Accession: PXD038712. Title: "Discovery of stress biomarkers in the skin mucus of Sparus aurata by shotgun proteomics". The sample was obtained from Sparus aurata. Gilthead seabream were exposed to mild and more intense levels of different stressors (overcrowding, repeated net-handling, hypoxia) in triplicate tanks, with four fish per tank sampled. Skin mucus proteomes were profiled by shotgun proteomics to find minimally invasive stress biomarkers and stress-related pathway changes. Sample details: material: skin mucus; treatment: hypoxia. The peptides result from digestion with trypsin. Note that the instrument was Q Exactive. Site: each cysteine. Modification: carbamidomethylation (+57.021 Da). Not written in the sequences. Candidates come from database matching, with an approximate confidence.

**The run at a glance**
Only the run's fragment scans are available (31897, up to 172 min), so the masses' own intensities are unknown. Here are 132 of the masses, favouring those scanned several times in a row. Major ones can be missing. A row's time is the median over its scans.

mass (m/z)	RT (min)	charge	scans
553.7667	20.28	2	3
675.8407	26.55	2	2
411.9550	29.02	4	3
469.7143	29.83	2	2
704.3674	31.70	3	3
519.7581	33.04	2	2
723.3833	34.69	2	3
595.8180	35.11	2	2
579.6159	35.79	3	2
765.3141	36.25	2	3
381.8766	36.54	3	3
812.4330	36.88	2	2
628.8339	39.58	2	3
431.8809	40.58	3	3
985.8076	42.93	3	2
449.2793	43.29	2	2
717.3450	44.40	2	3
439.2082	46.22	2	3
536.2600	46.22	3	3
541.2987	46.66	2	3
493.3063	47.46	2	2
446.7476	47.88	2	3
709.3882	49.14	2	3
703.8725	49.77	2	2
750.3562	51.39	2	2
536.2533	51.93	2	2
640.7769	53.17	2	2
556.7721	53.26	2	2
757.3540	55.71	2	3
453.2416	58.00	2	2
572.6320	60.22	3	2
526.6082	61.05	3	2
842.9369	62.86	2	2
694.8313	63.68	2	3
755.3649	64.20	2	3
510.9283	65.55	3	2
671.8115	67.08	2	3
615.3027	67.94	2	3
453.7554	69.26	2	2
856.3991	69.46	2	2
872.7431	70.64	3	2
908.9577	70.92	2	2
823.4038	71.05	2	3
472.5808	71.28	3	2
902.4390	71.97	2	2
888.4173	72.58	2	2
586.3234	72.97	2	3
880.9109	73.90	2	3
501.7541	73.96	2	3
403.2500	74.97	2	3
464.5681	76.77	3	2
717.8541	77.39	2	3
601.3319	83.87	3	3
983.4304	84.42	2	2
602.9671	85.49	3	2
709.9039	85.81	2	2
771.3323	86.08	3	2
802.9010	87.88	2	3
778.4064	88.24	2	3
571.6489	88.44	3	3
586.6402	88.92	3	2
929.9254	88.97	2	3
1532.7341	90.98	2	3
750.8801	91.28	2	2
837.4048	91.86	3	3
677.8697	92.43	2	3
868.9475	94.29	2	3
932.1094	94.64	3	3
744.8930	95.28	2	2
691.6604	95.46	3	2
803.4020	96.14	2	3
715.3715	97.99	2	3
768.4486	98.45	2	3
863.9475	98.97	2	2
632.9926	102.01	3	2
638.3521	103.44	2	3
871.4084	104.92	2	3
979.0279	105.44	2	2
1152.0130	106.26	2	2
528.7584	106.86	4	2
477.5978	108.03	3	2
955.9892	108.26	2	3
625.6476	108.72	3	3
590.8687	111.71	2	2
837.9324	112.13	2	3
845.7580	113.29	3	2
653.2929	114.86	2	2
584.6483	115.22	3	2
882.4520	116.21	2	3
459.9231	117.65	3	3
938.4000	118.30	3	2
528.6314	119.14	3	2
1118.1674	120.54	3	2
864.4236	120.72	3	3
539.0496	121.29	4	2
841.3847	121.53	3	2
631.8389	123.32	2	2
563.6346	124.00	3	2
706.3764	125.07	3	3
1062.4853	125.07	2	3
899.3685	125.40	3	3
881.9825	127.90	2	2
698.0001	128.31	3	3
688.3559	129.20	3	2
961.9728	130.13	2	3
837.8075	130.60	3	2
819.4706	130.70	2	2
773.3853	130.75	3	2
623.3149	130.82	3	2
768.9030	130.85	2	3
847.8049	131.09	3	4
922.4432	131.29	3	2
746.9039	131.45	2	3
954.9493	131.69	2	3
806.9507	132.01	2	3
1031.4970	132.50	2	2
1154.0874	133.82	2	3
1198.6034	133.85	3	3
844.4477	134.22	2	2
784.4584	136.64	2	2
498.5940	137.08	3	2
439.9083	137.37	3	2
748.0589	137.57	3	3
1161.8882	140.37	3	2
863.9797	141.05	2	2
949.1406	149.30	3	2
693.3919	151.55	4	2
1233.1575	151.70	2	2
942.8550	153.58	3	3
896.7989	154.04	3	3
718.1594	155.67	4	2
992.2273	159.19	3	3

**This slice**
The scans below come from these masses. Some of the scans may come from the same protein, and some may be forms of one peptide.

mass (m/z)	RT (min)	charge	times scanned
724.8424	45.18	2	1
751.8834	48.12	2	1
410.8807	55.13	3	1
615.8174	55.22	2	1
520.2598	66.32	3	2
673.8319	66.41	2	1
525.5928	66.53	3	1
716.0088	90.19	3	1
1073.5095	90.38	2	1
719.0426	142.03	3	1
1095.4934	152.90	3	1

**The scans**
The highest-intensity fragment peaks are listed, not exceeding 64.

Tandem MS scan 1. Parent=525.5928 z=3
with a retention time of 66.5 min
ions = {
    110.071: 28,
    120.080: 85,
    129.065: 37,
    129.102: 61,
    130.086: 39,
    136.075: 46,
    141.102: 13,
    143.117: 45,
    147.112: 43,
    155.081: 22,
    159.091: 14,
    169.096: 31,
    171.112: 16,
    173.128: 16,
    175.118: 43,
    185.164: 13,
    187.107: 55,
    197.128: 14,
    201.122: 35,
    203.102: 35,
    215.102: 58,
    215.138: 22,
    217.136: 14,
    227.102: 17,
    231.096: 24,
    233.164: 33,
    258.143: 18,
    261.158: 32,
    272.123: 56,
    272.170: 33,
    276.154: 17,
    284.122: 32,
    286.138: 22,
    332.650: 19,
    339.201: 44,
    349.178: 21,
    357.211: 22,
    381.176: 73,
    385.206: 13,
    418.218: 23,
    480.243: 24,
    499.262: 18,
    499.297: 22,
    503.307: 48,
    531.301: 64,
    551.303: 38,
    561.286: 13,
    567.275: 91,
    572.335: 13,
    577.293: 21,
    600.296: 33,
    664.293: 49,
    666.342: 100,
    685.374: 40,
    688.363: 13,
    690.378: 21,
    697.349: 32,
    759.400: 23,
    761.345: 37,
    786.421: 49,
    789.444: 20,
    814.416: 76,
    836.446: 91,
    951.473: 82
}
Likeliest peptide: RFNLPGEPPESM(+15.99)GK - 99%
Labelled peaks:
  120.080 immonium F
  814.416 b7
  381.176 y7++
  531.301 b4
  129.102 y1-H2O
  187.107 y2-NH3
  664.293 y6
  786.421 a7
  503.307 a4
  147.112 y1
  685.374 b6
  130.086 y1-NH3
  761.345 y7
  600.296 y6-CH4SO
  697.349 y7-CH4SO
  284.122 y5++
  418.218 b3
  349.178 y7-CH4SO++
  332.650 y6++
Probably co-isolated: VDGLVSGFEK [z=2] - b2 215.102, b3 272.123, y2 276.154, b4 385.206, y4 480.243, y5 567.275, y6 666.342, y8 836.446, y9 951.473

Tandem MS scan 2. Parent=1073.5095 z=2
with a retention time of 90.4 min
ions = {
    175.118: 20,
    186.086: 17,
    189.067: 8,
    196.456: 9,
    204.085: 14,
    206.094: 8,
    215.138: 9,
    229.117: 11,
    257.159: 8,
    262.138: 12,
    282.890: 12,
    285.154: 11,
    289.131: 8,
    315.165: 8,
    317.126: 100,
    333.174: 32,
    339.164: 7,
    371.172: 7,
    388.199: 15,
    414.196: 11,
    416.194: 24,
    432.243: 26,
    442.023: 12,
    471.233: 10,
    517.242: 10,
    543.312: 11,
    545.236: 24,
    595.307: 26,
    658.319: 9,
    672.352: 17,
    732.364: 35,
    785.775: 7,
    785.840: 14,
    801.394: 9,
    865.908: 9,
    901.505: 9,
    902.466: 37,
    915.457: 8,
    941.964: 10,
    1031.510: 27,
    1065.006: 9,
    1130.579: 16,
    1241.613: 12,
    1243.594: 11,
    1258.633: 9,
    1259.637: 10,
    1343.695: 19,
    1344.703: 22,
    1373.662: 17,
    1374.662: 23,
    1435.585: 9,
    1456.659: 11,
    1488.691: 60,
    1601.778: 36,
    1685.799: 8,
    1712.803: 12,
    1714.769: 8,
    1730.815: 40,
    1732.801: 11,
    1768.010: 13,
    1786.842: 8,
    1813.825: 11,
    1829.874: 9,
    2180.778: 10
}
Likeliest peptide: MGQVEIDDQVEGLHYVADK - 99%
Labelled peaks:
  317.126 b3
  1488.691 y13
  1730.815 y15
  902.466 y8
  1601.778 y14
  732.364 y6
  333.174 y3
  1031.510 y9
  432.243 y4
  595.307 y5
  545.236 b5
  416.194 b4
  1374.662 y12 13C
  1373.662 y12
  186.086 int GQ
  1130.579 y10
  388.199 a4
  262.138 y2
  1241.613 y11-NH3
  1712.803 y15-H2O
  285.154 int GQV
  229.117 int VE
  1813.825 b16
  414.196 int GQVE
  1259.637 y11 13C
  471.233 int GLHY
  517.242 a5
  1258.633 y11
  1829.874 y16
  865.908 y15++
  658.319 b6
  801.394 y14++
  189.067 b2
  289.131 a3
  1714.769 b15
  315.165 y3-H2O

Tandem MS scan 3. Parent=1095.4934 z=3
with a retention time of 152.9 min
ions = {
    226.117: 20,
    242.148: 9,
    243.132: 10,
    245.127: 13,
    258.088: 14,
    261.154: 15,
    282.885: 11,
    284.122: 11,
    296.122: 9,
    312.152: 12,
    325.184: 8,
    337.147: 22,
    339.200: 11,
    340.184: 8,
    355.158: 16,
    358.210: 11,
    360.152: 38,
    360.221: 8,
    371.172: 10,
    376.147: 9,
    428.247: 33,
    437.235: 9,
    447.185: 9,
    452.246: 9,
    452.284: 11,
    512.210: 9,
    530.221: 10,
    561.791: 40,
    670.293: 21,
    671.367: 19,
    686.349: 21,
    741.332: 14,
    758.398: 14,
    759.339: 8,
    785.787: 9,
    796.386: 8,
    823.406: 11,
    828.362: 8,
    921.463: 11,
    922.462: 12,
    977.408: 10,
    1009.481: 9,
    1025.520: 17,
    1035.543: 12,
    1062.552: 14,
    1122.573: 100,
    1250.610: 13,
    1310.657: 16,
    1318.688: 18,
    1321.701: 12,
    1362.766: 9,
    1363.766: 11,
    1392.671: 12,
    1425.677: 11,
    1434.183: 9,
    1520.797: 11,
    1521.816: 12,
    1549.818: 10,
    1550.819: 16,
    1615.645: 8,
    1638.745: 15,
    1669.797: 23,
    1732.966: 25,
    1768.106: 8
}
Likeliest peptide: EPQFWASMMESSGFPFDSTPPEIFSFTGK - 90%
Labelled peaks:
  1122.573 y10
  561.791 y10++
  360.152 int PFD
  1669.797 y15
  337.147 b3-H2O
  670.293 b5-H2O
  686.349 y6
  1025.520 y9
  355.158 b3
  1310.657 y12
  741.332 b6-H2O
  1425.677 y13
  977.408 b8
  447.185 int PFDS
  452.246 y4
  437.235 int PPEI
  340.184 int PEI
  828.362 b7-H2O
  1615.645 b14
  759.339 b6
Probably co-isolated: DPINRAEIANLQTIPLFVQLLYSPVDNVK [z=3] - y3 360.221, y6 671.367, y7 758.398, b7 796.386, y8 921.463, y13 1521.816, b14 1549.818

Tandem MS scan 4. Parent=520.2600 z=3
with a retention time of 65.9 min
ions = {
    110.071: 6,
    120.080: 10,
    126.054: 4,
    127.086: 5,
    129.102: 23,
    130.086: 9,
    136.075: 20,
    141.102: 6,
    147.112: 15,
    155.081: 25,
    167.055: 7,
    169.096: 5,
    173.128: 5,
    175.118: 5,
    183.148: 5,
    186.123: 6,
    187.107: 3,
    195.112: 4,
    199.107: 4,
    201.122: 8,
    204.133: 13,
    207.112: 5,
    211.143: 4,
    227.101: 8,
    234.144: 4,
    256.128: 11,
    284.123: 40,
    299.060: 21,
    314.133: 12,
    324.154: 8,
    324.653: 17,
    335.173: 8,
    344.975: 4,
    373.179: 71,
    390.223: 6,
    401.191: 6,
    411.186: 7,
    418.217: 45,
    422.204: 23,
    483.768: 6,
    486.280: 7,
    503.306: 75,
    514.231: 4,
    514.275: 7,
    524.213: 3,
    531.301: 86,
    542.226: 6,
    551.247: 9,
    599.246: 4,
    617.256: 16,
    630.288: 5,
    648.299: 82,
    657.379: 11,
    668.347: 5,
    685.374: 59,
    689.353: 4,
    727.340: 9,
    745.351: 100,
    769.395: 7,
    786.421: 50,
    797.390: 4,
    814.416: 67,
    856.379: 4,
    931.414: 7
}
Relative to scan 1, the neutral mass is about 16.00 Da lighter. Shared peaks include that scan's b3, b4, b6, b7 and y1. Moved by the same mass, divided by the ion's charge: scan 1's y6 to 648.299, y6++ to 324.653, y7 to 745.351, y7++ to 373.179.
Likeliest peptide: RFNLPGEPPESMGK - 99%
Labelled peaks:
  745.351 y7
  531.301 b4
  648.299 y6
  503.306 a4
  373.179 y7++
  814.416 b7
  685.374 b6
  786.421 a7
  418.217 b3
  284.123 int PGE
  155.081 int PG
  129.102 y1-H2O
  422.204 y4
  324.653 y6++
  147.112 y1
  204.133 y2
  314.133 int PES
  657.379 a6
  120.080 immonium F
  130.086 y1-NH3
  551.247 y5
  727.340 y7-H2O
  227.101 int EP
  335.173 y3
  324.154 int EPP
  931.414 y9
  514.275 b4-NH3
  411.186 int PPES
  390.223 a3
  542.226 int PPESM
  186.123 y2-H2O
  401.191 b3-NH3
  183.148 int LP-CO
  127.086 int PG-CO
  630.288 y6-H2O
  668.347 b6-NH3
  195.112 int PP
  599.246 int PPESMG
  199.107 int EP-CO
  211.143 int LP
  797.390 b7-NH3
  856.379 y8-H2O
  187.107 y2-NH3

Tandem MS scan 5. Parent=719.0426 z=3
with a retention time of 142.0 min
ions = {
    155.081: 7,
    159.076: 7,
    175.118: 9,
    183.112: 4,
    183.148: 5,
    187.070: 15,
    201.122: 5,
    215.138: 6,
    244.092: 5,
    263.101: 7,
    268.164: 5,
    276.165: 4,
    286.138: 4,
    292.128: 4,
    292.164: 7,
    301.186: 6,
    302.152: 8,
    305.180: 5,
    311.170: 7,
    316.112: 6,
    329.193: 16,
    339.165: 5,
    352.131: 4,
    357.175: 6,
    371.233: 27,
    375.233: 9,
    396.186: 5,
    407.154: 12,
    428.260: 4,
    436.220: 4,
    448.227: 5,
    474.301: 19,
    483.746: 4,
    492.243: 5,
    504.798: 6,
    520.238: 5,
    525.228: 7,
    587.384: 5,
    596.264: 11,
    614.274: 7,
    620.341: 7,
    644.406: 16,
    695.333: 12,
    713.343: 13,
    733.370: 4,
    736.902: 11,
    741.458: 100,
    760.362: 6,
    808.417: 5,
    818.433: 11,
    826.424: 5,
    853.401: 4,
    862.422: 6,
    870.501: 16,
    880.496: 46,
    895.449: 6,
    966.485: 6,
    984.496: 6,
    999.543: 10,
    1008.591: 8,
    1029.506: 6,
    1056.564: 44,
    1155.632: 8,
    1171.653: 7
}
Likeliest peptide: SGFDLYGMLYKPQNLVPGR - 90%
Labelled peaks:
  880.496 y8
  329.193 y3
  407.154 b4
  736.902 y13++
  818.433 y14++
  175.118 y1
  1008.591 y9
  302.152 int GML
  1171.653 y10
  504.798 y9++
  492.243 a5
  520.238 b5
  292.128 b3
  428.260 y4
  352.131 int YGM

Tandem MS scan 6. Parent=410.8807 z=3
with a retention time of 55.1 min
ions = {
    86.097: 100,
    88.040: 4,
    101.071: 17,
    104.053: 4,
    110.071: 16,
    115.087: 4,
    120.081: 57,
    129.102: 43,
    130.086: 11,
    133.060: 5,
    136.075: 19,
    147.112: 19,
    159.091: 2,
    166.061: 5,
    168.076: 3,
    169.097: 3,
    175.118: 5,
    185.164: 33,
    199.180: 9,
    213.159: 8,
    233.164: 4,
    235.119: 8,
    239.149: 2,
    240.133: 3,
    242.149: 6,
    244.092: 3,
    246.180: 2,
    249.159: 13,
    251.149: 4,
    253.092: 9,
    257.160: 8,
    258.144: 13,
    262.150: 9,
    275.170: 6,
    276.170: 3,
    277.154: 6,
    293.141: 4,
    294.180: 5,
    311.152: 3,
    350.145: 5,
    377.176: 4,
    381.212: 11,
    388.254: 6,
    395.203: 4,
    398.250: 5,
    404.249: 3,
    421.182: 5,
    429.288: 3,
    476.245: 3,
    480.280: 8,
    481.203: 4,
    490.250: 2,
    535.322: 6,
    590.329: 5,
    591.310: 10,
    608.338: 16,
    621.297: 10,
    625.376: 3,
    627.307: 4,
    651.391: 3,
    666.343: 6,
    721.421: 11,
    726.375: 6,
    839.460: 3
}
Likeliest peptide: APHDFQFIQK - 99%
Labelled peaks:
  86.097 immonium L/I
  120.081 immonium F
  129.102 y1-H2O
  147.112 y1
  101.071 immonium Q
  110.071 immonium H
  258.144 y2-NH3
  130.086 y1-NH3
  257.160 y2-H2O
  275.170 y2
  535.322 y4
  388.254 y3
  421.182 b4
  350.145 int PHD
  88.040 immonium D
  169.097 b2
Probably co-isolated: IIYIVHDEVK [z=3] - y2 246.180, y4 490.250, y5 627.307, y6 726.375, y7 839.460

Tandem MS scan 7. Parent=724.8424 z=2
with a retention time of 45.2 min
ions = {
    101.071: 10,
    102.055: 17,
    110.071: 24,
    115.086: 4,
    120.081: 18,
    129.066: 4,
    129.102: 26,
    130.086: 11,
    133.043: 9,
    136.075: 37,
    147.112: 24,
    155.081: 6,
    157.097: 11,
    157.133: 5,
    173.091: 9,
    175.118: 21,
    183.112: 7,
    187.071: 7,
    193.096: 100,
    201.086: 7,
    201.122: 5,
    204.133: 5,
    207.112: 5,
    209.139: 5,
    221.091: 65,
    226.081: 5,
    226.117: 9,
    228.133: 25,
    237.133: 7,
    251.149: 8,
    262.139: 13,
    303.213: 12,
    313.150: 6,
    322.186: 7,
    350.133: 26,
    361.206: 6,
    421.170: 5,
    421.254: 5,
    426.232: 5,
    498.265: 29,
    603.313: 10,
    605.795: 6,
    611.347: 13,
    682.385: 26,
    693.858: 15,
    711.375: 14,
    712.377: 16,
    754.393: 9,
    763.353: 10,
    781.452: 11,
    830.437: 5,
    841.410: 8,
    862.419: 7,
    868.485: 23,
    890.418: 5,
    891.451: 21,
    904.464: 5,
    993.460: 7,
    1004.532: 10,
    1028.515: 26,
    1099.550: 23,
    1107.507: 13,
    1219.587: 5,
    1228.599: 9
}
Likeliest peptide: GYEACSVALHVDK - 99%
Labelled peaks:
  193.096 a2
  221.091 b2
  136.075 immonium Y
  498.265 y4
  350.133 b3
  1028.515 y9
  129.102 y1-H2O
  682.385 y6
  147.112 y1
  110.071 immonium H
  1099.550 y10
  868.485 y8
  102.055 immonium E
  262.139 y2
  611.347 y5
  130.086 y1-NH3
  781.452 y7
  1228.599 y11
  133.043 immonium C(cam)
  173.091 int EA-CO
  251.149 int LH
  237.133 int HV
  201.086 int EA
  322.186 int ALH
  605.795 y11-H2O++
  361.206 y3
  426.232 y8-NH3++
  209.139 int HV-CO
  421.170 b4
  421.254 int VALH

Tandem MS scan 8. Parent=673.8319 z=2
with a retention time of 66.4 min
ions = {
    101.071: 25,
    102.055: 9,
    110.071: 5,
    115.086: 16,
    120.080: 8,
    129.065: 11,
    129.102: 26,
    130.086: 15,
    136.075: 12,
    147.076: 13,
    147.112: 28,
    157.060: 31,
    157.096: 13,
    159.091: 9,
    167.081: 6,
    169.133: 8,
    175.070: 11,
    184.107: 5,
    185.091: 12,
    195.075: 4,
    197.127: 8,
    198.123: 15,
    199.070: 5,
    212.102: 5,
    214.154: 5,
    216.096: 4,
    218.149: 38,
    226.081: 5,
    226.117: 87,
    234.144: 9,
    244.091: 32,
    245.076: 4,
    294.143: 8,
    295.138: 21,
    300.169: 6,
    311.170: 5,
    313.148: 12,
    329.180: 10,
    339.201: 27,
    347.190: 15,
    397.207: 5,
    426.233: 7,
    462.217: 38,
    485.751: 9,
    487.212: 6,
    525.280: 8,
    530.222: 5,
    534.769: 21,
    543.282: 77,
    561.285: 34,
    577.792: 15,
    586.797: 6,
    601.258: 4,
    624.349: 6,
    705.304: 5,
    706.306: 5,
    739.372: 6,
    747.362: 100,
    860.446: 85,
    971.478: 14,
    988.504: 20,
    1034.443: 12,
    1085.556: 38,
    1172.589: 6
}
Likeliest peptide: SSSPQIWVDEAK - 99%
Labelled peaks:
  747.362 y6
  226.117 int PQ
  860.446 y7
  543.282 y9++
  1085.556 y9
  462.217 y4
  218.149 y2
  561.285 y5
  244.091 b3-H2O
  157.060 b2-H2O
  147.112 y1
  339.201 int PQI
  129.102 y1-H2O
  101.071 immonium Q
  295.138 int SPQ-H2O
  534.769 y9-NH3++
  988.504 y8
  347.190 y3
  198.123 int PQ-CO
  130.086 y1-NH3
  577.792 y10-H2O++
  971.478 y8-NH3
  147.076 a2
  157.096 int SP-CO
  185.091 int SP
  313.148 int SPQ
  175.070 b2
  329.180 y3-H2O
  159.091 immonium W
  485.751 y8-H2O++
  102.055 immonium E
  525.280 int PQIW
  426.233 int SPQI
  586.797 y10++
  167.081 int SP-H2O
  739.372 int PQIWVD
  1172.589 y10
  487.212 b5
  300.169 int IW
  624.349 int PQIWV
  530.222 int WVDE
  245.076 int DE

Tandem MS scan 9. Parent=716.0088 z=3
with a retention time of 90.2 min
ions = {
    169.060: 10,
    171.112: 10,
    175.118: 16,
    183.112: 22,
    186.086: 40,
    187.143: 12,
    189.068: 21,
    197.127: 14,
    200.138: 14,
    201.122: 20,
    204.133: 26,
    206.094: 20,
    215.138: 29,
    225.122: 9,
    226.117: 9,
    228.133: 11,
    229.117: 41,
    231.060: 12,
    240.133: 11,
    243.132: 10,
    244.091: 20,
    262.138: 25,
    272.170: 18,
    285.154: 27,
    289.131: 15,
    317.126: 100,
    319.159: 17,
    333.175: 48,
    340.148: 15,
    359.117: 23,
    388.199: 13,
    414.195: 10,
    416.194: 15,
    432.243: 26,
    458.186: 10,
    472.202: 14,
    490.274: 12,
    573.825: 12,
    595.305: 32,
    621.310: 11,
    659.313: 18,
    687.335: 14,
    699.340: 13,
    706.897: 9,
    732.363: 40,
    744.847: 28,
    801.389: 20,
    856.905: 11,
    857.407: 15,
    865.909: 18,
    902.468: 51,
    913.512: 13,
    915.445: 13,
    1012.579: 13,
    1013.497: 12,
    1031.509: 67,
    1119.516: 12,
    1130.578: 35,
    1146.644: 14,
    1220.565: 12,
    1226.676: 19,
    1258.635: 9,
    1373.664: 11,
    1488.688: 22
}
The same neutral mass as scan 2, in a different charge state and at about the same time. Recurring here: scan 2's y8, y9, y10, y11, y12, y13, y14++ and y15++.
Likeliest peptide: MGQVEIDDQVEGLHYVADK - 99%
Labelled peaks:
  317.126 b3
  1031.509 y9
  902.468 y8
  333.175 y3
  229.117 int VE
  186.086 int GQ
  732.363 y6
  1130.578 y10
  595.305 y5
  215.138 int EI-CO
  744.847 y13++
  285.154 int GQV
  432.243 y4
  262.138 y2
  359.117 int DDQ
  1488.688 y13
  189.068 b2
  801.389 y14++
  201.122 int VE-CO
  244.091 int DQ
  865.909 y15++
  857.407 y15-H2O++ 13C
  416.194 b4
  289.131 a3
  200.138 int QV-CO
  472.202 int IDDQ
  687.335 y12++
  915.445 y16++
  388.199 a4
  1013.497 y9-H2O
  231.060 int DD
  856.905 y15-H2O++
  621.310 y11-NH3++
  228.133 int QV
  1373.664 y12
  458.186 int DDQV
  243.132 int EI
  171.112 int GL
  414.195 int GQVE
  225.122 int EI-H2O
  1258.635 y11

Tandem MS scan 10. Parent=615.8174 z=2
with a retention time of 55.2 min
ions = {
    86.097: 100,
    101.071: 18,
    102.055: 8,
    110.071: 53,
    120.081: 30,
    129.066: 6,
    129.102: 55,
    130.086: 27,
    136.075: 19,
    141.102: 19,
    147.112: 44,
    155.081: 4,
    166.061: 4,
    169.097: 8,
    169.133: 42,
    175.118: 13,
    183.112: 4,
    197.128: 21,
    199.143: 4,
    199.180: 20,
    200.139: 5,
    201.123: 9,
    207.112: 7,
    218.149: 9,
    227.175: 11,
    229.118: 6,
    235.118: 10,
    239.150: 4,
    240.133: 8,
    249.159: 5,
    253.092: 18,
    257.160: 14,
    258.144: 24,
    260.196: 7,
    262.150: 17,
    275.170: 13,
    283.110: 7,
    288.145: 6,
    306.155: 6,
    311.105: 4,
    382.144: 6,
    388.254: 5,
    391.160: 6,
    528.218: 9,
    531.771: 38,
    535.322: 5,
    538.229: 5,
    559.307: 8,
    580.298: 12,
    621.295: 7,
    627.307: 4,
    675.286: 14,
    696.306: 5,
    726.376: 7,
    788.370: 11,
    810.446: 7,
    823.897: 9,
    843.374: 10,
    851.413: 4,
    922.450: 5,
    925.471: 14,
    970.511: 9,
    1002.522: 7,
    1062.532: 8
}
The same neutral mass as scan 6, in a different charge state and at about the same time. The peaks in common include scan 6's b2, y1, y2, y3 and y4.
Likeliest peptide: APHDFQFIQK - 99%
Labelled peaks:
  86.097 immonium L/I
  129.102 y1-H2O
  110.071 immonium H
  147.112 y1
  531.771 y8++
  120.081 immonium F
  130.086 y1-NH3
  258.144 y2-NH3
  141.102 a2
  101.071 immonium Q
  253.092 int HD
  925.471 y7
  257.160 y2-H2O
  275.170 y2
  580.298 y9++
  843.374 b7
  235.118 int PH
  528.218 int HDFQ
  169.097 b2
  1062.532 y8
  810.446 y6
  391.160 int DFQ
  306.155 b3
  288.145 b3-H2O
  538.229 int DFQF
  696.306 b6
  388.254 y3
  535.322 y4
Probably co-isolated: M(+15.99)YAYEPSDIK [z=2] - y2 260.196, b2 311.105, b3 382.144, y5 559.307, y7 851.413, y8 922.450

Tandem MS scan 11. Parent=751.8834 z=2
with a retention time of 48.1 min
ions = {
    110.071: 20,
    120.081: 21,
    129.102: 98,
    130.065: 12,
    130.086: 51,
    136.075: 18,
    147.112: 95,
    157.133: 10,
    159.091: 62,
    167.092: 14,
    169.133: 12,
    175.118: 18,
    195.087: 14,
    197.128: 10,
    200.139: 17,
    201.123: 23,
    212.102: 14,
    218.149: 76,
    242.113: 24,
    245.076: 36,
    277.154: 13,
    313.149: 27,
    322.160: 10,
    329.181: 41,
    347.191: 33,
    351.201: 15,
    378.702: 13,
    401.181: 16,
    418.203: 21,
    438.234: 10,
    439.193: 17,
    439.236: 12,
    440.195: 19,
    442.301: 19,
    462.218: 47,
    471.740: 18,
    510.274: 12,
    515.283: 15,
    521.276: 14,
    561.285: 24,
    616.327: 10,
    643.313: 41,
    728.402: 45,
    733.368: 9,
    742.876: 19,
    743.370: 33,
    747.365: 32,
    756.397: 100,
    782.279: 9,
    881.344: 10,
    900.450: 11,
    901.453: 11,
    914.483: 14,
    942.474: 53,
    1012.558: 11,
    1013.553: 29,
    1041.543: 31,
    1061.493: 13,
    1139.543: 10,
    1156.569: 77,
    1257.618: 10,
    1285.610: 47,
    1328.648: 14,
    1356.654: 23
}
Against scan 8, the neutral mass is about 156.10 Da heavier. Recurring here: that scan's y1, y2, y3, y4, y5 and y6. Moved by the same mass: scan 8's b5 to 643.313 (b6 here).
Likeliest peptide: RSSSPQIWVDEAK - 99%
Labelled peaks:
  756.397 b7
  129.102 y1-H2O
  147.112 y1
  1156.569 b10
  218.149 y2
  159.091 immonium W
  942.474 b8
  130.086 y1-NH3
  462.218 y4
  1285.610 b11
  728.402 a7
  329.181 y3-H2O
  643.313 b6
  245.076 int DE
  743.370 p-NH3++
  347.191 y3
  747.365 y6
  1041.543 b9
  1013.553 a9
  313.149 int SPQ
  561.285 y5
  201.123 y2-NH3
  1356.654 b12
  418.203 b4
  742.876 p-H2O++
  471.740 b8++
  200.139 y2-H2O
  401.181 b4-NH3
  914.483 a8
  1328.648 y12-H2O
  521.276 b9++
  378.702 b7++
  1257.618 a11
  322.160 b6++
  1139.543 b10-NH3

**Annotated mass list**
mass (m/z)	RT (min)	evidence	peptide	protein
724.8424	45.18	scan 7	GYEACSVALHVDK	DPP9
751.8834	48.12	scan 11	RSSSPQIWVDEAK	DPP9
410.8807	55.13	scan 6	APHDFQFIQK	DPP9
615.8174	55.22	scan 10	APHDFQFIQK	DPP9
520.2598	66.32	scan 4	RFNLPGEPPESMGK	GDI2
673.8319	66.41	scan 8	SSSPQIWVDEAK	DPP9
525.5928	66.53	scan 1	RFNLPGEPPESM(+15.99)GK	GDI2
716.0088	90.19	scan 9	MGQVEIDDQVEGLHYVADK	DPP9
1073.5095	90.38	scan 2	MGQVEIDDQVEGLHYVADK	DPP9
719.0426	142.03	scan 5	SGFDLYGMLYKPQNLVPGR	DPP9
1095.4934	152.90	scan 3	EPQFWASMMESSGFPFDSTPPEIFSFTGK	DPP9

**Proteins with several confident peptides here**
- Scans 2, 3, 5, 6, 7, 8, 9, 10 and 11: 7 peptides of dipeptidyl-peptidase IV (DPP9, A0A671VDL2). These scans cover residues 118-127, 567-579, 657-704, 766-784 and 849-861 of its 932 residues.